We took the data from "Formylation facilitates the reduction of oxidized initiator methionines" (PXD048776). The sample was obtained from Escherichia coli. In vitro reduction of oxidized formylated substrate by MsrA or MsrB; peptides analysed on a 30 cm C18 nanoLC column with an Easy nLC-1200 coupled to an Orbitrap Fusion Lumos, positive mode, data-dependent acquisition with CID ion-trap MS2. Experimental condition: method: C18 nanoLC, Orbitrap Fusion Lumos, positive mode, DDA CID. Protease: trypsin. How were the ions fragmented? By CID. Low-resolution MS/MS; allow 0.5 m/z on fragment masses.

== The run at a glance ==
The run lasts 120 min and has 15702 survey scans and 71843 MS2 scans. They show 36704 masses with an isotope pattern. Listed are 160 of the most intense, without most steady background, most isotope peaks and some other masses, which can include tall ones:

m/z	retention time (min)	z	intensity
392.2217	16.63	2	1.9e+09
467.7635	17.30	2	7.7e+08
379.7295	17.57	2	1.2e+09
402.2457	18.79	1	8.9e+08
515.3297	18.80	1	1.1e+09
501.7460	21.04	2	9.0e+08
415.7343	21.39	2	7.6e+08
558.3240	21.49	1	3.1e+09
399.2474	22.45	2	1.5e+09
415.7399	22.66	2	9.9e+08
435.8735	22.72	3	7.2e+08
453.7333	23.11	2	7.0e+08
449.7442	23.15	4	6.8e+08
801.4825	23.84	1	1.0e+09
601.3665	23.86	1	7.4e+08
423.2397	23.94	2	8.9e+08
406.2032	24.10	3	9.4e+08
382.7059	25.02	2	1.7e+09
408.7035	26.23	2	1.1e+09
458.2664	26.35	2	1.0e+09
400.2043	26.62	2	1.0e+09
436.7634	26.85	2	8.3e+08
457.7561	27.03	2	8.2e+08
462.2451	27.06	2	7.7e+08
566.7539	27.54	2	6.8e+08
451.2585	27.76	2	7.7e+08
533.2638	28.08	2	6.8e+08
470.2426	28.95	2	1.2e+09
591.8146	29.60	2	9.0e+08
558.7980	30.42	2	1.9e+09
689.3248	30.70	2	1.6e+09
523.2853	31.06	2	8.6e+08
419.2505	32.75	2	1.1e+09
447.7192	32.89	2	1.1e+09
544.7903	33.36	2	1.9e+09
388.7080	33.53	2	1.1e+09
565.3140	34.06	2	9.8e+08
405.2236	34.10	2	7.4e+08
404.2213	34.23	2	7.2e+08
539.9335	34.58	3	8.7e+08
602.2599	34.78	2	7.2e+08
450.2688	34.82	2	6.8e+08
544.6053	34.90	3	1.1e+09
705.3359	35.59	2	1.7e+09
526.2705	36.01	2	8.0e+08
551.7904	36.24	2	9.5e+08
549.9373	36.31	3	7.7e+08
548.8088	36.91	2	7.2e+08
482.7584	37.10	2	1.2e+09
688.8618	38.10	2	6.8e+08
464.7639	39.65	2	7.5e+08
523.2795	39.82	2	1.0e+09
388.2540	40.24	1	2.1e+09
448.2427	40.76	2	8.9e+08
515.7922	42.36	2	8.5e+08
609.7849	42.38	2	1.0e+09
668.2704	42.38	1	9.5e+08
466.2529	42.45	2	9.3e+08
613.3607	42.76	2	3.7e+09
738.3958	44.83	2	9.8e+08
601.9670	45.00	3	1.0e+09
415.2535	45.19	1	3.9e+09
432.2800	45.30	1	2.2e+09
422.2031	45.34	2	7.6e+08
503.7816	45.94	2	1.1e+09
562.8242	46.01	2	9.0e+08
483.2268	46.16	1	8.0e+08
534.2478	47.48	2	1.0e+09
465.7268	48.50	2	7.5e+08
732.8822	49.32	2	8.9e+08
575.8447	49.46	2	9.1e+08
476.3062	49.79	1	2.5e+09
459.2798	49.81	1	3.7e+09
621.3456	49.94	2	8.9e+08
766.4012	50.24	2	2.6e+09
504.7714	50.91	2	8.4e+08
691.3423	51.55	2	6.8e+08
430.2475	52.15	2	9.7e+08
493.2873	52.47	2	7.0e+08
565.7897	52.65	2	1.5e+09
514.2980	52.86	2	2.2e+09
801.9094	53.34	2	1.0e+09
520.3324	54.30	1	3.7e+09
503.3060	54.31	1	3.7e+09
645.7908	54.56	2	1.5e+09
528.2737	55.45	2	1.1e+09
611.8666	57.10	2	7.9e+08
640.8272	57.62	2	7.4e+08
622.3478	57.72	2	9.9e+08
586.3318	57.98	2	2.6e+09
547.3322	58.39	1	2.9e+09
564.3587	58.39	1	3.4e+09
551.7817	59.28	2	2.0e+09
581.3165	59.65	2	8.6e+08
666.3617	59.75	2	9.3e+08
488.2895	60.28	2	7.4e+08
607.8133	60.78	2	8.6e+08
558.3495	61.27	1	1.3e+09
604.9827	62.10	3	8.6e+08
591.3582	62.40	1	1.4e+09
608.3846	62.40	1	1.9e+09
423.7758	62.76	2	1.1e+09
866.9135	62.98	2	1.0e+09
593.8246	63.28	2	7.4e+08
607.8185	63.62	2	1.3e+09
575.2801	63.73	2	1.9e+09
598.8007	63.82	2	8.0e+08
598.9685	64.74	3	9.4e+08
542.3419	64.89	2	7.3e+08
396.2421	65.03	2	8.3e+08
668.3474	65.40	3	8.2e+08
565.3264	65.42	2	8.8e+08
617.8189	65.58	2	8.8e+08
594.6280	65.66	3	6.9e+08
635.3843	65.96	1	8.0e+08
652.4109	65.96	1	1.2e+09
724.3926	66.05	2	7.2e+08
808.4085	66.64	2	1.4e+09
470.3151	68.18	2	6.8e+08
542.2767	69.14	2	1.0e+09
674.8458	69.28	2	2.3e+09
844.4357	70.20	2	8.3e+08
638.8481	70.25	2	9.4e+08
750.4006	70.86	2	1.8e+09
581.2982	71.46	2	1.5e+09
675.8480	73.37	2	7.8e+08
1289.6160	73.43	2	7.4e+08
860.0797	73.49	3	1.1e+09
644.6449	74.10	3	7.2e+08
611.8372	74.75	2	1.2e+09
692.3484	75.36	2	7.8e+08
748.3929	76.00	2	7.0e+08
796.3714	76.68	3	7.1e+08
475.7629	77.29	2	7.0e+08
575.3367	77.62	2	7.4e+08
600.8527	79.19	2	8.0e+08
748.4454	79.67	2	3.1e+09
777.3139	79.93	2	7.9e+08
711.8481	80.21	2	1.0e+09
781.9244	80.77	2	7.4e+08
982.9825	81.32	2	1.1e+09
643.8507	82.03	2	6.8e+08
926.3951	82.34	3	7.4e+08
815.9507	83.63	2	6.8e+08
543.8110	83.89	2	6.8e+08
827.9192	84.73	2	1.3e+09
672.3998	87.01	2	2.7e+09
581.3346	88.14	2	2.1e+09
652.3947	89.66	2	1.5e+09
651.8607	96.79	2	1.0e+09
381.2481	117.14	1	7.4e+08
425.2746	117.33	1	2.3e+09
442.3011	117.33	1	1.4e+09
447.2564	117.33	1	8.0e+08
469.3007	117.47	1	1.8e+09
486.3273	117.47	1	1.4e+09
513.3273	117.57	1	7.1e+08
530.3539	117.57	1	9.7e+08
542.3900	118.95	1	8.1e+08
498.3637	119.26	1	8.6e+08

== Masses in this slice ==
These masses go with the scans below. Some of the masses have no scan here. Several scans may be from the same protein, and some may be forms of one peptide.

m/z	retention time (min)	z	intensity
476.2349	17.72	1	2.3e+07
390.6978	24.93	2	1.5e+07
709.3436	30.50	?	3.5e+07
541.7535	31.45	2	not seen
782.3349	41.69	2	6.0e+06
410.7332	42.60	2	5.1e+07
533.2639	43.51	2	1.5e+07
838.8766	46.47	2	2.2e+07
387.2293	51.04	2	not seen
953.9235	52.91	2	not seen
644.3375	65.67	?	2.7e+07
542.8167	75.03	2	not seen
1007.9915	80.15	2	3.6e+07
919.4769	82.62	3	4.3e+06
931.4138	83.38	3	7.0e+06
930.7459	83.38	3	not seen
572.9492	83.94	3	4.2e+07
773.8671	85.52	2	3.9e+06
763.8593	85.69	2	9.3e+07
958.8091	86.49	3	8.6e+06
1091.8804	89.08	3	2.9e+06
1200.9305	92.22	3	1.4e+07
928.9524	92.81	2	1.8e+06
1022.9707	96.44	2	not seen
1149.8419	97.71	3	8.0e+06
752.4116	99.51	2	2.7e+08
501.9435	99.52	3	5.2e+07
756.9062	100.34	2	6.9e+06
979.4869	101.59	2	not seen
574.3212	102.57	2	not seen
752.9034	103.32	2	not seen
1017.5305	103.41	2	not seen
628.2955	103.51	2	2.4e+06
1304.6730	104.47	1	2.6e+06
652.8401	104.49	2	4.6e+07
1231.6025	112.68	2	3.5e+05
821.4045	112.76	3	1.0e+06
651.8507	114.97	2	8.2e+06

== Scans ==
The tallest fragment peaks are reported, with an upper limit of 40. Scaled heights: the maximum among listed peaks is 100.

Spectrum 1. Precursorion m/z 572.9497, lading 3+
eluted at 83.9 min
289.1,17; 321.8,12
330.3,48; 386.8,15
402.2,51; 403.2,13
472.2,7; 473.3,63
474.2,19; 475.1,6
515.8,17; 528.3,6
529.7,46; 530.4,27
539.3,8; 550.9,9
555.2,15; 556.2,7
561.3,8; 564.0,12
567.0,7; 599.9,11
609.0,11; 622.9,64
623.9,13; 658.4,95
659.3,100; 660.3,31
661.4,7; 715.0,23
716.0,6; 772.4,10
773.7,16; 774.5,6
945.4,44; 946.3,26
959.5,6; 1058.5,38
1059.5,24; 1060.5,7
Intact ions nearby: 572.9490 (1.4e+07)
Fragment matches: 289.1 = y2 | 330.3 = y5 2+ | 386.8 = y6 2+ | 402.2 = y3 | 403.2 = y3 13C | 472.2 = b4 | 473.3 = y4 | 474.2 = y4 13C | 529.7 = b9 2+ | 555.2 = b5-H2O | 556.2 = b5-H2O 13C | 564.0 = y9-H2O 2+ | 567.0 = parent-H2O 3+ | 622.9 = b10 2+ | 658.4 = b11 2+ | 659.3 = y5 | 660.3 = y5 13C | 715.0 = b12 2+ | 772.4 = y6 | 773.7 = y12 2+ | 945.4 = b8 | 946.3 = b8 13C | 1058.5 = b9 | 1059.5 = b9 13C
First choice: VADWTDEQIWALNR
Certainty: 0.99

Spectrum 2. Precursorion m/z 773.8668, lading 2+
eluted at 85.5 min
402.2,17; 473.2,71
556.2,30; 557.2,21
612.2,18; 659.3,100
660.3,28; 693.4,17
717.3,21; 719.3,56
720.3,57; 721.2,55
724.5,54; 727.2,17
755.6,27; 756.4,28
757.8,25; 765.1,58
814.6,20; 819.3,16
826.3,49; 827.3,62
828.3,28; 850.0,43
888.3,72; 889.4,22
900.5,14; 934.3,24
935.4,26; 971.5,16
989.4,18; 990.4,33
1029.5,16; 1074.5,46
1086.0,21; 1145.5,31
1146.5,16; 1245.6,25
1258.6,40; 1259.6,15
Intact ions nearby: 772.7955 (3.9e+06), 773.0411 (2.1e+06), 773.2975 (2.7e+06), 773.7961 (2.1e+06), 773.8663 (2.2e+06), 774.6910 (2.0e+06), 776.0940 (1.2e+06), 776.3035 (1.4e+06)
Relative to scan 1, the neutral mass is about 170.11 Da lighter. Recurring here: that scan's y3, y4 and y5. Moved by the same mass: that scan's b9 to 888.3 (b7 here).
Fragment matches: 402.2 = y3 | 473.2 = y4 | 659.3 = y5 | 660.3 = y5 13C | 765.1 = parent-H2O 2+ | 888.3 = b7 | 889.4 = b7 13C | 900.5 = y7 | 1029.5 = y8 | 1074.5 = b8 | 1145.5 = b9 | 1146.5 = b9 13C | 1245.6 = y10 | 1258.6 = b10 | 1259.6 = b10 13C
First choice: DWTDEQIWALNR
Certainty: 0.99

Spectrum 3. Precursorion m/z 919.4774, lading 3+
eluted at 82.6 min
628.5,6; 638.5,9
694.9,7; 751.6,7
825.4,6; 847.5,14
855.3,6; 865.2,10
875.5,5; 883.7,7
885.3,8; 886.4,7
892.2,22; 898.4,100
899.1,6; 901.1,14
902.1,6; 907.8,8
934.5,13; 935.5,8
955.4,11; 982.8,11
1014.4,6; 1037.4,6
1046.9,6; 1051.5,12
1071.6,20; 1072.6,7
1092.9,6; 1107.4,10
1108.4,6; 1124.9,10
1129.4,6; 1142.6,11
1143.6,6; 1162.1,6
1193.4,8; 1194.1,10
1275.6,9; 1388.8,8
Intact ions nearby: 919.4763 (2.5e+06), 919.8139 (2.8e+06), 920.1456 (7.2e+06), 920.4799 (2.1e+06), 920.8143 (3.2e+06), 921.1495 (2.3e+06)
Fragment matches: 638.5 = b12 2+ | 694.9 = b13 2+ | 751.6 = b14 2+ | 825.4 = y15 2+ | 847.5 = y7 | 934.5 = y8 | 935.5 = y8 13C | 955.4 = b18 2+ | 982.8 = y18 2+ | 1051.5 = y19 2+ | 1071.6 = y9 | 1072.6 = y9 13C | 1107.4 = b10 | 1108.4 = b10 13C | 1124.9 = y20 2+ | 1129.4 = b21 2+ | 1142.6 = y10 | 1143.6 = y10 13C | 1194.1 = b22 2+ | 1275.6 = b12 | 1388.8 = b13
First choice: [-17.0265]-QAQVVM[+15.9949]HDQAPALIIAHSTVFEPVR
Certainty: 0.99

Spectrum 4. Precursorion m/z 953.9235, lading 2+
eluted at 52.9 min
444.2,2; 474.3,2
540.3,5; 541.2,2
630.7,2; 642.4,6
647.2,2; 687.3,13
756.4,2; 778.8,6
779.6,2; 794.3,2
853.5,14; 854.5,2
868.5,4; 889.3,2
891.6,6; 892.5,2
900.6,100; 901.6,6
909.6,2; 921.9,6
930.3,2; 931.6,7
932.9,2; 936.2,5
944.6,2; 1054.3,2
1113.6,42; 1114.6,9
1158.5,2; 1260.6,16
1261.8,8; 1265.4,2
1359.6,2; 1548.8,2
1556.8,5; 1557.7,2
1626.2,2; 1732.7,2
Fragment matches: 474.3 = y4 | 642.4 = y6 | 756.4 = y7 | 794.3 = b6 | 853.5 = y8 | 854.5 = y8 13C | 1054.3 = b8 | 1113.6 = y10 | 1114.6 = y10 13C | 1265.4 = b10 | 1548.8 = b13 | 1732.7 = b15
First choice: NEC[+57.0215]QVM[+31.9898]PYPNPADIAR
Certainty: 0.90

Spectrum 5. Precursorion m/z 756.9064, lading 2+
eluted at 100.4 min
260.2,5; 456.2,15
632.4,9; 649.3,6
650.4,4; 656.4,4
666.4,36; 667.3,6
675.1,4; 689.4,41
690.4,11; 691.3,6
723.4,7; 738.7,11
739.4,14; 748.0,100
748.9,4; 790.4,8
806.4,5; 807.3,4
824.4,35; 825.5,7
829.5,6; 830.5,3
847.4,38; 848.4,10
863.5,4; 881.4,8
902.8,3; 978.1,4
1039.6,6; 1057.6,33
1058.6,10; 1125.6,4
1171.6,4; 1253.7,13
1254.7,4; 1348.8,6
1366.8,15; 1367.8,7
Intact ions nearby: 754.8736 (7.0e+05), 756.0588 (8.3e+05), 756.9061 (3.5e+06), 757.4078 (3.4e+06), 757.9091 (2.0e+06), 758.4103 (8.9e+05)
Fragment matches: 260.2 = y2 | 456.2 = b4 | 632.4 = y5 | 649.3 = b6-NH3 | 666.4 = b6 | 667.3 = b6 13C | 689.4 = y6 | 690.4 = y6 13C | 723.4 = b7 | 748.0 = parent-H2O 2+ | 790.4 = y7 | 806.4 = b8-H2O | 824.4 = b8 | 825.5 = b8 13C | 829.5 = y8-H2O | 847.4 = y8 | 848.4 = y8 13C | 863.5 = b9-H2O | 881.4 = b9 | 1039.6 = y10-H2O | 1057.6 = y10 | 1058.6 = y10 13C | 1125.6 = b11 | 1171.6 = y11 | 1253.7 = b12 | 1254.7 = b12 13C | 1348.8 = b13-H2O | 1366.8 = b13 | 1367.8 = b13 13C
First choice: LDLNPIGTGPFQLQ
Certainty: 0.99

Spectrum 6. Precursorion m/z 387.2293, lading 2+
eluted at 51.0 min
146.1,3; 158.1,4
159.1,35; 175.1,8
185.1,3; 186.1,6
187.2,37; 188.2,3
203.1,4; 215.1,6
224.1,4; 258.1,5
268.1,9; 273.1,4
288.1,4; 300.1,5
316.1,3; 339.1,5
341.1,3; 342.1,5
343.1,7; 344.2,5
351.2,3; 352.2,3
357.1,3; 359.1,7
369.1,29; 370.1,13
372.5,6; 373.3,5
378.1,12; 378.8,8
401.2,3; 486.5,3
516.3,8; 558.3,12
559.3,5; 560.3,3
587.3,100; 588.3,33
Fragment matches: 158.1 = y1-NH3 | 159.1 = a2 | 175.1 = y1 | 187.2 = b2 | 258.1 = b3 | 288.1 = y2 | 378.1 = parent-H2O 2+ | 401.2 = y3 | 516.3 = y4 | 587.3 = y5 | 588.3 = y5 13C
First choice: SVADILR
Certainty: 0.99

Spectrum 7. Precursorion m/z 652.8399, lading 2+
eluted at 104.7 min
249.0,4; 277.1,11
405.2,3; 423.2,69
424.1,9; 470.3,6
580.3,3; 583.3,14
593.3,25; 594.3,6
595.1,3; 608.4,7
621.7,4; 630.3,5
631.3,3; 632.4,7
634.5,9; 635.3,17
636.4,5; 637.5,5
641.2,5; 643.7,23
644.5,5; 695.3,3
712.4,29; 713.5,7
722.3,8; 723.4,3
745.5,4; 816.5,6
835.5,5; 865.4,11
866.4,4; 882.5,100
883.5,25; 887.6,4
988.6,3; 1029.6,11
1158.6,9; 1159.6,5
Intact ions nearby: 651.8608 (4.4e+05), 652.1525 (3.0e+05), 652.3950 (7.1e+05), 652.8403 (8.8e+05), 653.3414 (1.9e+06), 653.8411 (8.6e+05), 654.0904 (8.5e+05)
Fragment matches: 405.2 = y4-H2O | 423.2 = y4 | 424.1 = y4 13C | 470.3 = b4 | 583.3 = b5 | 593.3 = y6 | 594.3 = y6 13C | 643.7 = parent-H2O 2+ | 695.3 = b6-NH3 | 712.4 = b6 | 713.5 = b6 13C | 722.3 = y7 | 723.4 = y7 13C | 835.5 = y8 | 865.4 = b8-NH3 | 866.4 = b8-NH3 13C | 882.5 = b8 | 883.5 = b8 13C | 1029.6 = b9 | 1158.6 = b10 | 1159.6 = b10 13C
First choice: IINELEGIFEGA
Certainty: 0.99

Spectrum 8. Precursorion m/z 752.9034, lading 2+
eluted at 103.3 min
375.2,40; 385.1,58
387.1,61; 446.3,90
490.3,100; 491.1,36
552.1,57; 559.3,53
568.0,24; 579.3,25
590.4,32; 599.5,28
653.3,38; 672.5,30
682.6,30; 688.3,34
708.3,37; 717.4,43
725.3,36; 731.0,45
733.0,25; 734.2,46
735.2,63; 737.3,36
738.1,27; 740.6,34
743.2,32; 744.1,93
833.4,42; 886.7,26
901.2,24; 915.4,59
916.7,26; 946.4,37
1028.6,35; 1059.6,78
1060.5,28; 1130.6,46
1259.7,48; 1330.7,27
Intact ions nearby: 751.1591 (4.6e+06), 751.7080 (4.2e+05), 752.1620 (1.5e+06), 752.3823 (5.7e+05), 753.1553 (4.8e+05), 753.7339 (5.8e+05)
Fragment matches: 375.2 = y3 | 446.3 = y4 | 559.3 = y5 | 590.4 = b5 | 672.5 = y6 | 717.4 = y12 2+ | 744.1 = parent-H2O 2+ | 833.4 = b7 | 915.4 = y8 | 946.4 = b8 | 1028.6 = y9 | 1059.6 = b9 | 1060.5 = b9 13C | 1130.6 = b10 | 1259.7 = b11 | 1330.7 = b12
First choice: AQ[+0.9840]YLIDQLLAEAR
Certainty: 0.90

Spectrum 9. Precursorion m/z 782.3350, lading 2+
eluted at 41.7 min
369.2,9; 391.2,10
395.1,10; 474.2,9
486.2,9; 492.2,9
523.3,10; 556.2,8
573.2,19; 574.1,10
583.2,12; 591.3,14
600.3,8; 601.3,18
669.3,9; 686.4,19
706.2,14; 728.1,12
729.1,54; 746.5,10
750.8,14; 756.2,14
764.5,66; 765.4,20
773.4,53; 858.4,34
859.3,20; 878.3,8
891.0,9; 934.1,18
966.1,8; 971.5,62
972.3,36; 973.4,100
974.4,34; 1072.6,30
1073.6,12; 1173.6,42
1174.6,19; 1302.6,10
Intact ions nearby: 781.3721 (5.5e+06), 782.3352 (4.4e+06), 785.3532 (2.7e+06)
Fragment matches: 391.2 = b3 | 395.1 = y3 | 474.2 = b4-H2O | 492.2 = b4 | 523.3 = y4 | 573.2 = b5-H2O | 591.3 = b5 | 669.3 = y5-NH3 | 686.4 = y5 | 706.2 = b6 | 773.4 = parent-H2O 2+ | 858.4 = y7 | 859.3 = y7 13C | 878.3 = b8 | 973.4 = y8 | 974.4 = y8 13C | 1072.6 = y9 | 1073.6 = y9 13C | 1173.6 = y10 | 1174.6 = y10 13C | 1302.6 = y11
First choice: M[+15.9949]NETVDGDYQTFK
Certainty: 0.99

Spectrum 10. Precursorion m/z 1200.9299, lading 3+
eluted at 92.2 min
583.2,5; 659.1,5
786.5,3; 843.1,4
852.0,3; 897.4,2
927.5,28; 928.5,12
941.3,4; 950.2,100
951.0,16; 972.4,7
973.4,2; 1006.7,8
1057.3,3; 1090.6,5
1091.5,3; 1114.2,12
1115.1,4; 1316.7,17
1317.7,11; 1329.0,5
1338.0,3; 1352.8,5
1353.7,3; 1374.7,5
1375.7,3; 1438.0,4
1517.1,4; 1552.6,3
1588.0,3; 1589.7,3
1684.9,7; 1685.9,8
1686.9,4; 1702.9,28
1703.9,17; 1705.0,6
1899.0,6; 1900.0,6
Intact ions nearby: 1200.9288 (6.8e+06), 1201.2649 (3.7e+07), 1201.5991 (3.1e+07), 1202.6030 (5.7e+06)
Fragment matches: 659.1 = y11 2+ | 786.5 = b17-H2O 2+ | 897.4 = b11 | 927.5 = y8 | 928.5 = y8 13C | 950.2 = b20 2+ | 1006.7 = y17 2+ | 1057.3 = y18 2+ | 1090.6 = y9 | 1091.5 = y9 13C | 1114.2 = y19 2+ | 1316.7 = y11 | 1317.7 = y11 13C | 1352.8 = y23 2+ | 1374.7 = b15 | 1375.7 = b15 13C | 1438.0 = y25 2+ | 1517.1 = y27 2+ | 1588.0 = y29 2+ | 1589.7 = b17 | 1702.9 = b18 or y14
First choice: GGVNVAAGTGISNYINTIPVEEQPEYPGNLELER
Certainty: 0.90

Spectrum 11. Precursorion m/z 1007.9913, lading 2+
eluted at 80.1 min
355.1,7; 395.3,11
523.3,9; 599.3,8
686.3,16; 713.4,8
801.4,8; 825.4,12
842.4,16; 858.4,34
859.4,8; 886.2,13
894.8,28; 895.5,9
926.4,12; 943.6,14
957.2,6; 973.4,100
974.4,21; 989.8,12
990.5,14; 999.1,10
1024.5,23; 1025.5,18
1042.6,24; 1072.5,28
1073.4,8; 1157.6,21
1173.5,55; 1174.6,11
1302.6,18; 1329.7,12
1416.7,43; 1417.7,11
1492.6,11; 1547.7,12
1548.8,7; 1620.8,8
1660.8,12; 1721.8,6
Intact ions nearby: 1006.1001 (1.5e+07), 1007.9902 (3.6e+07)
Against scan 9, this peptide measures about 451.31 Da heavier. The peaks in common include scan 9's y3, y4, y5, y7, y8, y9, y10 and y11. Shifted by that mass: scan 9's b3 to 842.4 (b7 here), b4 to 943.6 (b8 here), b5 to 1042.6 (b9 here), b6 to 1157.6 (b10 here), b8 to 1329.7 (b12 here).
Fragment matches: 355.1 = b3 | 395.3 = y3 | 523.3 = y4 | 599.3 = b5 | 686.3 = y5 | 713.4 = b6 | 801.4 = y6 | 825.4 = b7-NH3 | 842.4 = b7 | 858.4 = y7 | 859.4 = y7 13C | 894.8 = y15 2+ | 926.4 = b8-NH3 | 943.6 = b8 | 973.4 = y8 | 974.4 = y8 13C | 999.1 = parent-H2O 2+ | 1024.5 = b9-H2O | 1042.6 = b9 | 1072.5 = y9 | 1073.4 = y9 13C | 1157.6 = b10 | 1173.5 = y10 | 1174.6 = y10 13C | 1302.6 = y11 | 1329.7 = b12 | 1416.7 = y12 | 1417.7 = y12 13C | 1492.6 = b13 | 1547.7 = y13 | 1548.8 = y13 13C | 1620.8 = b14 | 1660.8 = y14 | 1721.8 = b15
First choice: LIQLMNETVDGDYQTFK
Certainty: 0.99

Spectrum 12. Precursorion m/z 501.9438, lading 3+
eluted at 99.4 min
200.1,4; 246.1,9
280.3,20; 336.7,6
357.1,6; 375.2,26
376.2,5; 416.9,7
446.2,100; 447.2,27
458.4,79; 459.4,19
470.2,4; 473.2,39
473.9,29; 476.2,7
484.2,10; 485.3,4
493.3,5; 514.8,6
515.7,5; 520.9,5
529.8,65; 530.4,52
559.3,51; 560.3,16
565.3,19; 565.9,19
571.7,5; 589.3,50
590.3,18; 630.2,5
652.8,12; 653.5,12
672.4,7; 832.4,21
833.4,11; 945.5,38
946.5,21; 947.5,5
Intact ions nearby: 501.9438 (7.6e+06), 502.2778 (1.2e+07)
Compared with scan 8, the neutral mass is about 0.98 Da lighter. Shared peaks include scan 8's y3, y4, y5 and y6.
Fragment matches: 200.1 = b2 | 246.1 = y2 | 280.3 = y5 2+ | 336.7 = y6 2+ | 357.1 = y3-H2O | 375.2 = y3 | 376.2 = y3 13C | 416.9 = b7 2+ | 446.2 = y4 | 447.2 = y4 13C | 458.4 = y8 2+ | 473.2 = b8 2+ | 476.2 = b4 | 514.8 = y9 2+ | 520.9 = b9-H2O 2+ | 529.8 = b9 2+ | 559.3 = y5 | 560.3 = y5 13C | 565.3 = b10 2+ | 589.3 = b5 | 590.3 = b5 13C | 652.8 = y11 2+ | 672.4 = y6 | 832.4 = b7 | 833.4 = b7 13C | 945.5 = b8 | 946.5 = b8 13C
First choice: AQYLIDQLLAEAR
Certainty: 0.99

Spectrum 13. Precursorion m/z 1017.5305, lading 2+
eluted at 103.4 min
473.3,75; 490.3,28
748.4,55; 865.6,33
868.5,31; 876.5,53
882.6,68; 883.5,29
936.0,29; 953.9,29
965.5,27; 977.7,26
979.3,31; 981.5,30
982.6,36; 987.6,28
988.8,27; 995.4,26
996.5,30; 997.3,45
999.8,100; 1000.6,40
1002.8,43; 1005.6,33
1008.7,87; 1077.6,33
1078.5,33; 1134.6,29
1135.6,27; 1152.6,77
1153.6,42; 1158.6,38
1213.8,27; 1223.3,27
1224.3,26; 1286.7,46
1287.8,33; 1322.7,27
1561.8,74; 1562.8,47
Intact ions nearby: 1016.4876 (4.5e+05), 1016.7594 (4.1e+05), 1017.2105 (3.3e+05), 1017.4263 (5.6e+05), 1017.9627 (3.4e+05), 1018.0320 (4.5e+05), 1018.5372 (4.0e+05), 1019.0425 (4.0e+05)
Fragment matches: 473.3 = y4 | 748.4 = y6 | 876.5 = y8 | 882.6 = b8 | 883.5 = b8 13C | 1005.6 = y9 | 1008.7 = parent-H2O 2+ | 1134.6 = y10-H2O | 1152.6 = y10 | 1153.6 = y10 13C | 1158.6 = b10 | 1286.7 = b12 | 1287.8 = b12 13C | 1322.7 = y12 | 1561.8 = b14 | 1562.8 = b14 13C
First choice: IINELEGIFEGAGW[+31.9898]NVIK
Certainty: 0.40

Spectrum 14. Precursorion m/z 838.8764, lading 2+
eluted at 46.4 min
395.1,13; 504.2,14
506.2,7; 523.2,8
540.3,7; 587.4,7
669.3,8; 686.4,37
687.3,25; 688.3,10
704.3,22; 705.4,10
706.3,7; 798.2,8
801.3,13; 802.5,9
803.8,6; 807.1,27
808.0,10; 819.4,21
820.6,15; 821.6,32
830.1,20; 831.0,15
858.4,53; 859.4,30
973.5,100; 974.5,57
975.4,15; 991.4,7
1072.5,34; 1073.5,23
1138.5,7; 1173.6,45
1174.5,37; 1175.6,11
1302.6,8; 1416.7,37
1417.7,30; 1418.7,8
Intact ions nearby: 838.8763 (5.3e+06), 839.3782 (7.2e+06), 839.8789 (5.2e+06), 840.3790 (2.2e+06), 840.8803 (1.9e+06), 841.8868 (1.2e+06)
Against scan 9, this peptide measures about 113.08 Da heavier. Shared peaks include scan 9's y3, y4, y5, y7, y8, y9, y10 and y11. Shifted by that mass: that scan's b3 to 504.2 (b4 here), b5 to 704.3 (b6 here), b6 to 819.4 (b7 here), b8 to 991.4 (b9 here).
Fragment matches: 395.1 = y3 | 504.2 = b4 | 506.2 = y4-NH3 | 523.2 = y4 | 669.3 = y5-NH3 | 686.4 = y5 | 704.3 = b6 | 705.4 = b6 13C | 801.3 = y6 | 819.4 = b7 | 830.1 = parent-H2O 2+ | 858.4 = y7 | 973.5 = y8 | 974.5 = y8 13C | 991.4 = b9 | 1072.5 = y9 | 1073.5 = y9 13C | 1173.6 = y10 | 1174.5 = y10 13C | 1302.6 = y11 | 1416.7 = y12 | 1417.7 = y12 13C
First choice: LM[+15.9949]NETVDGDYQTFK
Certainty: 0.99

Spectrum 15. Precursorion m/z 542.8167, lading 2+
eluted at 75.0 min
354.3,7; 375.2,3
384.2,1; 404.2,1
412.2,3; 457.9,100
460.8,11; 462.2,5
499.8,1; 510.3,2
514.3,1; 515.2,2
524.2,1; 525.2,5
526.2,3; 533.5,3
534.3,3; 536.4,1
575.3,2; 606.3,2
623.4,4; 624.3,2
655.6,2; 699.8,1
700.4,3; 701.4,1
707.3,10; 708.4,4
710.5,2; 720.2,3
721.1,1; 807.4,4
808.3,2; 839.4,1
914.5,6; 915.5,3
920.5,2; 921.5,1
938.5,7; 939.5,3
Fragment matches: 375.2 = y3 | 457.9 = y8 2+ | 462.2 = y4 | 510.3 = b5 | 623.4 = b6 | 624.3 = b6 13C | 710.5 = b7 | 839.4 = b8 | 914.5 = y8 | 915.5 = y8 13C | 920.5 = b9-H2O | 921.5 = b9-H2O 13C | 938.5 = b9 | 939.5 = b9 13C
First choice: GLPELISEVK
Certainty: 0.99

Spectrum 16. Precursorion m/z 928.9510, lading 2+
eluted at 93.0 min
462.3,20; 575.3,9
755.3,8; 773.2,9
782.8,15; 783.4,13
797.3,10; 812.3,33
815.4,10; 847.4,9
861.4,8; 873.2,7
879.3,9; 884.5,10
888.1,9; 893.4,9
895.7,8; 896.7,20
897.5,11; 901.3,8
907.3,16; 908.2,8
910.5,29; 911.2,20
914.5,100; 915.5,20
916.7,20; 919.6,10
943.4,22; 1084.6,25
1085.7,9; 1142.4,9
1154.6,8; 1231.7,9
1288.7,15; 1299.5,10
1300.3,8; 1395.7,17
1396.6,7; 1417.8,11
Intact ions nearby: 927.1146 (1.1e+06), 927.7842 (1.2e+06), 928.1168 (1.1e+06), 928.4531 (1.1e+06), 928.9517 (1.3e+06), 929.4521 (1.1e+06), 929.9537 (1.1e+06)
Relative to scan 15, the neutral mass is about 772.27 Da heavier. The peaks in common include scan 15's y4 and y8. Moved by the same mass: scan 15's b6 to 1395.7 (b12 here).
Fragment matches: 462.3 = y4 | 575.3 = y5 | 755.3 = b6-H2O | 773.2 = b6 | 812.3 = b7-H2O | 897.5 = y8-NH3 | 914.5 = y8 | 915.5 = y8 13C | 943.4 = b8 | 1084.6 = y10 | 1085.7 = y10 13C | 1231.7 = y11 | 1288.7 = y12 | 1395.7 = b12 | 1396.6 = b12 13C | 1417.8 = y13
First choice: EYFEGM[+15.9949]GLPELISEVK
Certainty: 0.99

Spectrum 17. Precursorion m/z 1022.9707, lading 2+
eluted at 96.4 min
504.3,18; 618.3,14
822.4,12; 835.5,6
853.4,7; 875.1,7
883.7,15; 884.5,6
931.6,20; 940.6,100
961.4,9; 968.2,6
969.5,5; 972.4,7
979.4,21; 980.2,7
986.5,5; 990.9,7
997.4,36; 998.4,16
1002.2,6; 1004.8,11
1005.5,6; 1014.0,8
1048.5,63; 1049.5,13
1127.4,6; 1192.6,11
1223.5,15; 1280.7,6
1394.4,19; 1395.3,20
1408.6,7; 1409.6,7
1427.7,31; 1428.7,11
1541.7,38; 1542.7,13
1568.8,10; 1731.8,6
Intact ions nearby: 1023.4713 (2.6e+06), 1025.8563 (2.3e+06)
Fragment matches: 504.3 = y4 | 618.3 = y5 | 822.4 = y7 | 835.5 = b7-H2O | 853.4 = b7 | 969.5 = a9 | 979.4 = b9-H2O | 980.2 = b9-H2O 13C | 997.4 = b9 | 998.4 = b9 13C | 1014.0 = parent-H2O 2+ | 1048.5 = y9 | 1049.5 = y9 13C | 1192.6 = y11 | 1223.5 = b11 | 1280.7 = b12 | 1408.6 = y13 | 1409.6 = b13-H2O | 1427.7 = b13 | 1428.7 = b13 13C | 1541.7 = b14 | 1542.7 = b14 13C | 1568.8 = y14 | 1731.8 = y15
First choice: TLVYC[+57.0215]SEGSPEGFNPQLF
Certainty: 0.99

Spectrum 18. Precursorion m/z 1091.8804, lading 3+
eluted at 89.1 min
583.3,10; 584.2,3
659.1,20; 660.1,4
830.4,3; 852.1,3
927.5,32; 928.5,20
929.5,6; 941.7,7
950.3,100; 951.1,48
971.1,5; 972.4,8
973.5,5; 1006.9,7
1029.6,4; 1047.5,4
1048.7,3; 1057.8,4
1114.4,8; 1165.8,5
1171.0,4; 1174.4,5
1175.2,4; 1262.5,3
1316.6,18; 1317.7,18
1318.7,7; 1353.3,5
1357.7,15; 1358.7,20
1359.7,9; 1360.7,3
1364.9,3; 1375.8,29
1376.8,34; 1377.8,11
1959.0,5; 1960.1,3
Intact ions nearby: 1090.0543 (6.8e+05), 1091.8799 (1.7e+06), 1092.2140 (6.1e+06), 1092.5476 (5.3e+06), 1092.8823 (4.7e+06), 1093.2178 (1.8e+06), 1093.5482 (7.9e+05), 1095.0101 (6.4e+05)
Against scan 10, the neutral mass is about 327.15 Da lighter. The peaks in common include that scan's y8, y11, y17 2+ and y19 2+. Shifted by that mass: that scan's b15 to 1047.5 (b11 here), b17 to 1262.5 (b13 here).
Fragment matches: 659.1 = y11 2+ or y5 | 830.4 = y7 | 852.1 = y14 2+ | 927.5 = y8 | 928.5 = y8 13C | 950.3 = y16 2+ | 1006.9 = y17 2+ | 1029.6 = b11-H2O | 1047.5 = b11 | 1114.4 = y19 2+ | 1171.0 = y20 2+ | 1174.4 = b22 2+ | 1262.5 = b13 | 1316.6 = y11 | 1317.7 = y11 13C | 1357.7 = b14-H2O | 1358.7 = b14-NH3 | 1359.7 = b14-NH3 13C | 1364.9 = b26 2+ | 1375.8 = b14
First choice: VAAGTGISNYINTIPVEEQPEYPGNLELER
Certainty: 0.90

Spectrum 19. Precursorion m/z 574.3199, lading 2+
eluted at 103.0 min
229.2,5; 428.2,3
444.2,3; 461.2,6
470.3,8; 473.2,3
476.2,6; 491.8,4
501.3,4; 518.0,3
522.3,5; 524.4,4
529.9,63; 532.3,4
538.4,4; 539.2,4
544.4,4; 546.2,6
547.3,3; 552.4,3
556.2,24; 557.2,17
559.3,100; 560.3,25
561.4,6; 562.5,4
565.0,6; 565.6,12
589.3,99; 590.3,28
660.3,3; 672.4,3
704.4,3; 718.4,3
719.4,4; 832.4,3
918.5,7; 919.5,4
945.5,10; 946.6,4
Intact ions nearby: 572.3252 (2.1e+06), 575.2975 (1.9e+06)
Compared with scan 12, the neutral mass is about 356.18 Da lighter. Recurring here: scan 12's b4, b5, b7 and b8.
Fragment matches: 444.2 = y4 | 476.2 = b4 | 559.3 = y5 | 560.3 = y5 13C | 565.6 = parent-H2O 2+ | 589.3 = b5 | 590.3 = b5 13C | 672.4 = y6 | 704.4 = b6 | 832.4 = b7 | 945.5 = b8 | 946.6 = b8 13C
First choice: AQYLIDQLLA
Certainty: 0.99

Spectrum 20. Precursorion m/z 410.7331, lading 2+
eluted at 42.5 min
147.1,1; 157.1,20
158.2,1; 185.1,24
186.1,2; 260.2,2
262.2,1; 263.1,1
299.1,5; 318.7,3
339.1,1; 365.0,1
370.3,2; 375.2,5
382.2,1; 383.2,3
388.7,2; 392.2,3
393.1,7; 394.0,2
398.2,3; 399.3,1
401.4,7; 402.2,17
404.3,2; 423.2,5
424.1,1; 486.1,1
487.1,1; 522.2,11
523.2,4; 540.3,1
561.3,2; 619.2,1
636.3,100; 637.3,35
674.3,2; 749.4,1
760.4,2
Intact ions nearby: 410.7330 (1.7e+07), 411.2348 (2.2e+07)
Fragment matches: 147.1 = y1 | 157.1 = a2 | 185.1 = b2 | 260.2 = y2 | 299.1 = b3 | 318.7 = y5 2+ | 375.2 = y6 2+ | 398.2 = b4 | 423.2 = y3 | 424.1 = y3 13C | 522.2 = y4 | 523.2 = y4 13C | 561.3 = b5 | 636.3 = y5 | 637.3 = y5 13C | 674.3 = b6
First choice: ALNVM[+31.9898]LK
Certainty: 0.90

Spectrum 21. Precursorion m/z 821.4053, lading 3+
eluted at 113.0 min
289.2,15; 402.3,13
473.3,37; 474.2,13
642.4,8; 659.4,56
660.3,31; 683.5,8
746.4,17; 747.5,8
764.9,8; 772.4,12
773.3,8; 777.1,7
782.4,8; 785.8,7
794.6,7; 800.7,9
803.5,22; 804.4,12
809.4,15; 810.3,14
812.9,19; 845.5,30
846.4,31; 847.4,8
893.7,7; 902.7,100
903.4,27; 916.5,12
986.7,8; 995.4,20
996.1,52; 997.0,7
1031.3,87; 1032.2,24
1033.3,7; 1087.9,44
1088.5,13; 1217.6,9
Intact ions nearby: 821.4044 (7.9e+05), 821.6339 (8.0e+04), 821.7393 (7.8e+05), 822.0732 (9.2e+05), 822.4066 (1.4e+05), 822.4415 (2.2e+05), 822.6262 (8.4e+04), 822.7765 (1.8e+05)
Compared with scan 1, the neutral mass is about 745.37 Da heavier. The peaks in common include that scan's y2, y3, y4, y5 and y6. Moved by the same mass, divided by the ion's charge: that scan's b4 to 1217.6 (b11 here), b9 2+ to 902.7 (b16 2+ here), b10 2+ to 995.4 (b17 2+ here), b11 2+ to 1031.3 (b18 2+ here), b12 2+ to 1087.9 (b19 2+ here).
Fragment matches: 289.2 = y2 | 402.3 = y3 | 473.3 = y4 | 474.2 = y4 13C | 642.4 = y5-NH3 | 659.4 = y5 | 660.3 = y5 13C | 746.4 = b7 | 747.5 = b7 13C | 764.9 = y12-H2O 2+ | 772.4 = y6 | 809.4 = y13 2+ | 845.5 = b8 | 893.7 = b16-H2O 2+ | 902.7 = b16 2+ | 916.5 = b9 | 995.4 = b17 2+ | 1031.3 = b18 2+ | 1087.9 = b19 2+ | 1217.6 = b11
First choice: YPETAALVADWTDEQIWALNR
Certainty: 0.99

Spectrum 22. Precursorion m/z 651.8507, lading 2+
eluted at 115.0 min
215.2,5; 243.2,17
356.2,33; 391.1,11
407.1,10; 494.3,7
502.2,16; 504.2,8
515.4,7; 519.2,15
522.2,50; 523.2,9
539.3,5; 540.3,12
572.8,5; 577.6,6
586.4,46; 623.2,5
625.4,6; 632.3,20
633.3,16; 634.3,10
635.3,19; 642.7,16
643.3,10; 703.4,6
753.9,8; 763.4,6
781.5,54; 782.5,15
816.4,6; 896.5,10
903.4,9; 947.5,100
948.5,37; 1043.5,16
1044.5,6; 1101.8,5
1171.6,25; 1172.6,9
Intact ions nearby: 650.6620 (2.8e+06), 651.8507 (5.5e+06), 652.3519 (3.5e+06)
Fragment matches: 215.2 = a2 | 243.2 = b2 | 356.2 = b3 | 407.1 = y4 | 504.2 = y5-H2O | 522.2 = y5 | 523.2 = y5 13C | 540.3 = b5 | 625.4 = a6 | 632.3 = y6-H2O | 635.3 = b6-H2O | 642.7 = parent-H2O 2+ | 781.5 = b7 | 782.5 = b7 13C | 896.5 = b8 | 947.5 = y9 | 948.5 = y9 13C | 1043.5 = b9 | 1044.5 = b9 13C | 1171.6 = b11 | 1172.6 = b11 13C
First choice: LELPSLQDFGAL
Certainty: 0.99

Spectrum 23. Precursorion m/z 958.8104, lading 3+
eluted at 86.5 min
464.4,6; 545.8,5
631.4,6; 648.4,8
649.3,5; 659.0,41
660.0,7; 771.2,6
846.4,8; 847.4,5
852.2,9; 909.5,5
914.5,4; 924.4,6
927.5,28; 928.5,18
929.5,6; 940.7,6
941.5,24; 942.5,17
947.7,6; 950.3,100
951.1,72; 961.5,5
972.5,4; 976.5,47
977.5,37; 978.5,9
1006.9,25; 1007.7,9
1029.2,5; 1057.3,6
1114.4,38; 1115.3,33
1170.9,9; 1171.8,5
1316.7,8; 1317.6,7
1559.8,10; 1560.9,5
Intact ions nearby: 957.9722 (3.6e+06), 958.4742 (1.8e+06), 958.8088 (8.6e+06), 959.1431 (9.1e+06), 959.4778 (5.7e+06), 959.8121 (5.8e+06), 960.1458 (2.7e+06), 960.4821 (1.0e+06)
Compared with scan 18, this peptide measures about 399.21 Da lighter. The peaks in common include that scan's y8, y11, y14 2+, y16 2+, y17 2+, y19 2+ and y20 2+. Shifted by that mass: that scan's b11 to 648.4 (b6 here), b14 to 976.5 (b9 here).
Fragment matches: 464.4 = y8 2+ | 545.8 = y9 2+ | 631.4 = b6-NH3 | 648.4 = b6 | 659.0 = y11 2+ | 846.4 = b8-NH3 | 847.4 = b8-NH3 13C | 852.2 = y14 2+ | 909.5 = y8-H2O | 927.5 = y8 | 928.5 = y8 13C | 950.3 = y16 2+ | 976.5 = b9 | 977.5 = b9 13C | 1006.9 = y17 2+ | 1057.3 = y18 2+ | 1114.4 = y19 2+ | 1170.9 = y20 2+ | 1316.7 = y11 | 1317.6 = y11 13C
First choice: GISNYINTIPVEEQPEYPGNLELER
Certainty: 0.90

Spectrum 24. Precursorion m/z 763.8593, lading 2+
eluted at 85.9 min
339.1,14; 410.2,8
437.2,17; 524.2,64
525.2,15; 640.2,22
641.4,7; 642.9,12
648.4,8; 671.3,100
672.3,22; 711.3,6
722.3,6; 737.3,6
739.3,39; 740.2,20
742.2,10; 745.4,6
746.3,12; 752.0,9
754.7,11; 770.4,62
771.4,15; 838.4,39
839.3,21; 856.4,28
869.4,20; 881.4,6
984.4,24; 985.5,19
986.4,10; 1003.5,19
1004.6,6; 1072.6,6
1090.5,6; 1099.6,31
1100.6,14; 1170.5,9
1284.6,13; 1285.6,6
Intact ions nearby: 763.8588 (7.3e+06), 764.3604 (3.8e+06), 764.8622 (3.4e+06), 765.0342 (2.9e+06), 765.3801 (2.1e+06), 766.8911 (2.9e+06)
Fragment matches: 339.1 = b3-H2O | 410.2 = b4-H2O | 437.2 = y3 | 524.2 = y4 | 640.2 = b6-H2O | 641.4 = b6-H2O 13C | 642.9 = y11 2+ | 671.3 = y5 | 672.3 = y5 13C | 739.3 = b7-H2O | 740.2 = b7-H2O 13C | 754.7 = parent-H2O 2+ | 770.4 = y6 | 771.4 = y6 13C | 838.4 = b8-H2O | 856.4 = b8 | 869.4 = y7 | 984.4 = y8 | 985.5 = y8 13C | 1003.5 = b9 | 1004.6 = b9 13C | 1072.6 = b10-H2O | 1090.5 = b10 | 1099.6 = y9 | 1100.6 = y9 13C | 1170.5 = y10 | 1284.6 = y11 | 1285.6 = y11 13C
First choice: ELNADDVVFSFDR
Certainty: 0.99

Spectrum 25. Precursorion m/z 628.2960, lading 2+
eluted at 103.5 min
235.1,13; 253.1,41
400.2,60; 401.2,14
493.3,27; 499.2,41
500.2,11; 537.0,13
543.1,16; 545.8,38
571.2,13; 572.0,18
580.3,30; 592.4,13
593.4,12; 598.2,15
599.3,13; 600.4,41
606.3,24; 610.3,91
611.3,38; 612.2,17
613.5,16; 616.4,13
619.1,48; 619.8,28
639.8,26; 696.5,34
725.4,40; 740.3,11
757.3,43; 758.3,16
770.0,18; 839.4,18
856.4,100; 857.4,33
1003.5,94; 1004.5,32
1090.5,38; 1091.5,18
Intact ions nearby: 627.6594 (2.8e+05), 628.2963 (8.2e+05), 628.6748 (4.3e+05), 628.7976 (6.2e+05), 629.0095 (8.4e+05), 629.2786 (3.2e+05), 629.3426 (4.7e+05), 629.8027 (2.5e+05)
Against scan 24, this peptide measures about 271.13 Da lighter. Recurring here: that scan's b8, b9 and b10. Shifted by that mass: that scan's y4 to 253.1 (y2 here), y5 to 400.2 (y3 here), y6 to 499.2 (y4 here), y7 to 598.2 (y5 here).
Fragment matches: 235.1 = y2-H2O | 253.1 = y2 | 400.2 = y3 | 401.2 = y3 13C | 499.2 = y4 | 500.2 = y4 13C | 543.1 = b5 | 580.3 = y5-H2O | 598.2 = y5 | 619.1 = parent-H2O 2+ | 740.3 = b7-NH3 | 757.3 = b7 | 758.3 = b7 13C | 839.4 = b8-NH3 | 856.4 = b8 | 857.4 = b8 13C | 1003.5 = b9 | 1004.5 = b9 13C | 1090.5 = b10 | 1091.5 = b10 13C
First choice: ELNADDVVFSF
Certainty: 0.99

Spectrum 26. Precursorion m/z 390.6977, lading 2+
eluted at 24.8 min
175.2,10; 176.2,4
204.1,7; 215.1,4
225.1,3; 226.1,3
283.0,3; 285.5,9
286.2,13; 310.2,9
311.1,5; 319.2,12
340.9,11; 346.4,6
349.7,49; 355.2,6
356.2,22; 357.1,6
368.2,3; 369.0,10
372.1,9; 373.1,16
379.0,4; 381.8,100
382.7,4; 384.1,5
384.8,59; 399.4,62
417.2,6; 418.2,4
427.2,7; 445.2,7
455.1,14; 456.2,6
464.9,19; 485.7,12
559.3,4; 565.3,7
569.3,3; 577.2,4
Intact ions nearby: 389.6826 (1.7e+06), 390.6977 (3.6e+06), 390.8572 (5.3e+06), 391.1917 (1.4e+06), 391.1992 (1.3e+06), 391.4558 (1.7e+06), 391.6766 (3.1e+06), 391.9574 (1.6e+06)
Fragment matches: 204.1 = y2 | 319.2 = y3 | 381.8 = parent-H2O 2+ | 445.2 = b4-NH3 | 559.3 = b5-H2O | 565.3 = y5 | 577.2 = b5
First choice: QSFVDGK
Certainty: 0.95

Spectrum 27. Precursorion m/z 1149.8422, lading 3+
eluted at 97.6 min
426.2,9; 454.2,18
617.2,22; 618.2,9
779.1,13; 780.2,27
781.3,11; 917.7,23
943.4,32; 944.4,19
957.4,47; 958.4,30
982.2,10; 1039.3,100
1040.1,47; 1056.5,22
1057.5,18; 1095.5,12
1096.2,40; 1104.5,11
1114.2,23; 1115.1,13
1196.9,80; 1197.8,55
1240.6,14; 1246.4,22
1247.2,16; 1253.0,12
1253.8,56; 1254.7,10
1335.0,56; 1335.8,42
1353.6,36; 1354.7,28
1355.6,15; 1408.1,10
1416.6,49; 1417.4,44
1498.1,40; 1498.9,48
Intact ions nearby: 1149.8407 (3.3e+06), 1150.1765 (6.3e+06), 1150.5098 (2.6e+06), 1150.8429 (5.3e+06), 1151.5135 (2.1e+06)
Fragment matches: 426.2 = a4 | 454.2 = b4 | 617.2 = b5 | 618.2 = b5 13C | 779.1 = y14 2+ | 780.2 = b6 | 781.3 = b6 13C | 917.7 = y16 2+ | 943.4 = b7 | 944.4 = b7 13C | 957.4 = y9 | 958.4 = y9 13C | 982.2 = y17 2+ | 1039.3 = y18 2+ | 1056.5 = b8 | 1057.5 = b8 13C | 1095.5 = y19 2+ | 1104.5 = y10 | 1196.9 = y21 2+ | 1240.6 = b10-H2O | 1246.4 = b20 2+ | 1253.0 = y22 2+ | 1335.0 = y23 2+ | 1353.6 = b11-H2O | 1416.6 = y24 2+ | 1498.1 = y25 2+
First choice: [-17.0265]-QENVYYYITTLNENYHM[+15.9949]PAM[+15.9949]PEGAEEGIR
Certainty: 0.90

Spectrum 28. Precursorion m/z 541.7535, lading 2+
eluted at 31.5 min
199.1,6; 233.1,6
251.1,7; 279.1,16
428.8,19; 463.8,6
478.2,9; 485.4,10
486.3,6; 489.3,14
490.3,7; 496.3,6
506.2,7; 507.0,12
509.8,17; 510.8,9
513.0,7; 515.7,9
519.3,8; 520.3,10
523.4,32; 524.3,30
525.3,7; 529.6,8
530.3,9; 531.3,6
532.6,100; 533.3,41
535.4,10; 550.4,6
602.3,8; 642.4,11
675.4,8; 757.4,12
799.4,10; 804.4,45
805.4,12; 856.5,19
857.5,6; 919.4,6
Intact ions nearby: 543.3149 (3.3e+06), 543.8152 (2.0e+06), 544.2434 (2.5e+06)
Fragment matches: 251.1 = a2 | 279.1 = b2 | 489.3 = y4 | 532.6 = parent-H2O 2+ | 602.3 = y5 | 804.4 = y7 | 805.4 = y7 13C
First choice: YDSDIDQVK
Certainty: 0.98

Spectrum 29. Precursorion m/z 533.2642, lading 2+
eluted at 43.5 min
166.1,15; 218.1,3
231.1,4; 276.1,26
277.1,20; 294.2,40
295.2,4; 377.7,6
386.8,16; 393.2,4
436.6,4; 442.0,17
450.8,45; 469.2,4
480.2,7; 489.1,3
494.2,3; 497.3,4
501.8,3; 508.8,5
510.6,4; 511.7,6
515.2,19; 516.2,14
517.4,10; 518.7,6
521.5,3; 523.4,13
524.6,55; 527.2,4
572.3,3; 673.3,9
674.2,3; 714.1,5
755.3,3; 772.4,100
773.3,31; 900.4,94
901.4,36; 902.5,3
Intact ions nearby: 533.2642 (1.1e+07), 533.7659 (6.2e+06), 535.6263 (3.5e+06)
Fragment matches: 166.1 = y1 | 276.1 = y2-H2O | 294.2 = y2 | 386.8 = b7 2+ | 393.2 = y3 | 450.8 = b8 2+ | 494.2 = y4 | 524.6 = parent-H2O 2+ | 572.3 = b5 | 673.3 = b6 | 674.2 = b6 13C | 755.3 = b7-NH3 | 772.4 = b7 | 773.3 = b7 13C | 900.4 = b8 | 901.4 = b8 13C
First choice: KVDDNTVQF
Certainty: 0.99

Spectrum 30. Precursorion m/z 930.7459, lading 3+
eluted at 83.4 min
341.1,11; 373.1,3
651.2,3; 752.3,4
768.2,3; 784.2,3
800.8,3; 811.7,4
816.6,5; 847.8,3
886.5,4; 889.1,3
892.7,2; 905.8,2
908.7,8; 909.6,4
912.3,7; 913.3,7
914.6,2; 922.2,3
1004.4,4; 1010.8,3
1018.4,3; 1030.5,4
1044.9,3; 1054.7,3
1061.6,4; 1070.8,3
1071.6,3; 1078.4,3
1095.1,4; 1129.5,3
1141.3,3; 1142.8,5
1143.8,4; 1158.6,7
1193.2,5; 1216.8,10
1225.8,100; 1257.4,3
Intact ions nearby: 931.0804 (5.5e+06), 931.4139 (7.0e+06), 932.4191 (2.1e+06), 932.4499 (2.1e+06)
Fragment matches: 341.1 = b3 | 373.1 = y3 | 651.2 = y5 | 752.3 = y6 | 1004.4 = y16 2+ | 1030.5 = y8 | 1216.8 = y20-H2O 2+ or y20-NH3 2+ | 1225.8 = y20 2+
First choice: NLIPPTM[+15.9949]WGYNDDVQDYTYDPEK
Certainty: 0.90

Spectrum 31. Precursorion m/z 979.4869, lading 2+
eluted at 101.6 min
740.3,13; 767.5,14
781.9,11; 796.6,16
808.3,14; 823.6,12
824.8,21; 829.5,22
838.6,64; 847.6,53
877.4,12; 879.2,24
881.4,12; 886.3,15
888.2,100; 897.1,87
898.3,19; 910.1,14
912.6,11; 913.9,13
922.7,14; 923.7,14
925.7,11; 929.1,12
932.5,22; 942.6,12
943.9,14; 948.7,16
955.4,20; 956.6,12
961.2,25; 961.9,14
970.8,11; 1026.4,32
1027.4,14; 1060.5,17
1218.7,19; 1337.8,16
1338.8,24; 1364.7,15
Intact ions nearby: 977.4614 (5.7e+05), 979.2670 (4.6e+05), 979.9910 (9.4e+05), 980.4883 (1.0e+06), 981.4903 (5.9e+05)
Fragment matches: 740.3 = b6 | 847.6 = b15 2+ | 897.1 = b16 2+ | 932.5 = y8 | 1026.4 = b9 | 1027.4 = b9 13C | 1060.5 = y9 | 1218.7 = y11 | 1364.7 = b12
First choice: AFDGYWGTKPQIDTLVF
Certainty: 0.90

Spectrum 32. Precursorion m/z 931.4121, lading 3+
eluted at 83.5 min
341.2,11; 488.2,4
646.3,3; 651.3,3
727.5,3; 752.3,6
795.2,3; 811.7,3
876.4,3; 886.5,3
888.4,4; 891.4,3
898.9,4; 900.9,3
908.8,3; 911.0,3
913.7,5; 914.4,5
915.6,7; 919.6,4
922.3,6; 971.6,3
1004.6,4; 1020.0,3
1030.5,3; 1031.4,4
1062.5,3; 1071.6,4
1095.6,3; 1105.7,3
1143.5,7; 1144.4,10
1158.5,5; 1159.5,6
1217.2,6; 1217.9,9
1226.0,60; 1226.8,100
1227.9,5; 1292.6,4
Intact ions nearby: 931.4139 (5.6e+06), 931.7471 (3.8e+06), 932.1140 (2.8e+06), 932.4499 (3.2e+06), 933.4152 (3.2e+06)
Fragment matches: 341.2 = b3 | 488.2 = y4 | 651.3 = y5 | 752.3 = y6 | 1004.6 = y16 2+ | 1020.0 = b17 2+ | 1030.5 = y8 | 1158.5 = y9 | 1226.0 = y20 2+
First choice: NLIPPTM[+15.9949]WGYNDDVQDYTYDPEK isolated at M+2
Certainty: 0.80
Other possibilities: NLIPPTM[+15.9949]WGYN[+0.9840]DDVQDYTYDPEK isolated at M+1, 0.05

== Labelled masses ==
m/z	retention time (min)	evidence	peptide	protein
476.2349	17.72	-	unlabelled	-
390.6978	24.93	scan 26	QSFVDGK	malP
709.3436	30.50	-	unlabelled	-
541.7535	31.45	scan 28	YDSDIDQVK	mscS
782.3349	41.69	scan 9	M[+15.9949]NETVDGDYQTFK	aceE
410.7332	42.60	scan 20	ALNVM[+31.9898]LK	aceE
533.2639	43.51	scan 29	KVDDNTVQF	dppA
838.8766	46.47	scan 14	LM[+15.9949]NETVDGDYQTFK	aceE
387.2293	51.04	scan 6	SVADILR	malP
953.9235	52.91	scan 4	NEC[+57.0215]QVM[+31.9898]PYPNPADIAR	dppA
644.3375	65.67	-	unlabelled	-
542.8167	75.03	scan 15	GLPELISEVK	dppA
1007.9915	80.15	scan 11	LIQLMNETVDGDYQTFK	aceE
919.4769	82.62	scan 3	[-17.0265]-QAQVVM[+15.9949]HDQAPALIIAHSTVFEPVR	dppA
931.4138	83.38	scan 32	NLIPPTM[+15.9949]WGYNDDVQDYTYDPEK isolated at M+2 (uncertain)	dppA
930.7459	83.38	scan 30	NLIPPTM[+15.9949]WGYNDDVQDYTYDPEK	dppA
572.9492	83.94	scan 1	VADWTDEQIWALNR	aceE
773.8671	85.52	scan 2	DWTDEQIWALNR	aceE
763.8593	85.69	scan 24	ELNADDVVFSFDR	dppA
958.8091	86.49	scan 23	GISNYINTIPVEEQPEYPGNLELER	aceE
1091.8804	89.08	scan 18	VAAGTGISNYINTIPVEEQPEYPGNLELER	aceE
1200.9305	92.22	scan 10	GGVNVAAGTGISNYINTIPVEEQPEYPGNLELER	aceE
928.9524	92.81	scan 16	EYFEGM[+15.9949]GLPELISEVK	dppA
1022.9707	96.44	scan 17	TLVYC[+57.0215]SEGSPEGFNPQLF	dppA
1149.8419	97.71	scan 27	[-17.0265]-QENVYYYITTLNENYHM[+15.9949]PAM[+15.9949]PEGAEEGIR	aceE
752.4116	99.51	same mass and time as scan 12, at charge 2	AQYLIDQLLAEAR	aceE
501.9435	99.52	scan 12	AQYLIDQLLAEAR	aceE
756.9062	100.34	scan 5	LDLNPIGTGPFQLQ	dppA
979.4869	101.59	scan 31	AFDGYWGTKPQIDTLVF	dppA
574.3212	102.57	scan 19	AQYLIDQLLA	aceE
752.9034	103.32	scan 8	AQ[+0.9840]YLIDQLLAEAR	aceE
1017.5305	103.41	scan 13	IINELEGIFEGAGW[+31.9898]NVIK (only a guess)	aceE, if the peptide is right
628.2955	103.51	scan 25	ELNADDVVFSF	dppA
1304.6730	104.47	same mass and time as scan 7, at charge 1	IINELEGIFEGA	aceE
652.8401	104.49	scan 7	IINELEGIFEGA	aceE
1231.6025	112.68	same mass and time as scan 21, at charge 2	YPETAALVADWTDEQIWALNR	aceE
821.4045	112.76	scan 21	YPETAALVADWTDEQIWALNR	aceE
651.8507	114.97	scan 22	LELPSLQDFGAL	aceE

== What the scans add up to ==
- Scans 1, 2, 7, 8, 9, 10, 11, 12, 14, 18, 19, 20, 21, 22, 23 and 27: 15 peptides of Pyruvate dehydrogenase E1 component (aceE, P0AFG9). These scans cover residues 33-45, 47-80, 275-286, 311-327, 342-362, 474-485, 502-508 and 683-711 of its 887 residues. Scan 13 may belong here too.
- Scans 3, 4, 5, 15, 16, 17, 24, 25, 29, 30, 31 and 32: 11 peptides of Dipeptide-binding protein (dppA, P23847). These scans cover residues 30-47, 112-124, 141-165, 203-216, 228-244, 260-275, 336-358 and 489-513 of its 535 residues.
- Scans 6 and 26: 2 peptides of Maltodextrin phosphorylase (malP, P00490). These scans cover residues 148-154 and 280-286 of its 797 residues.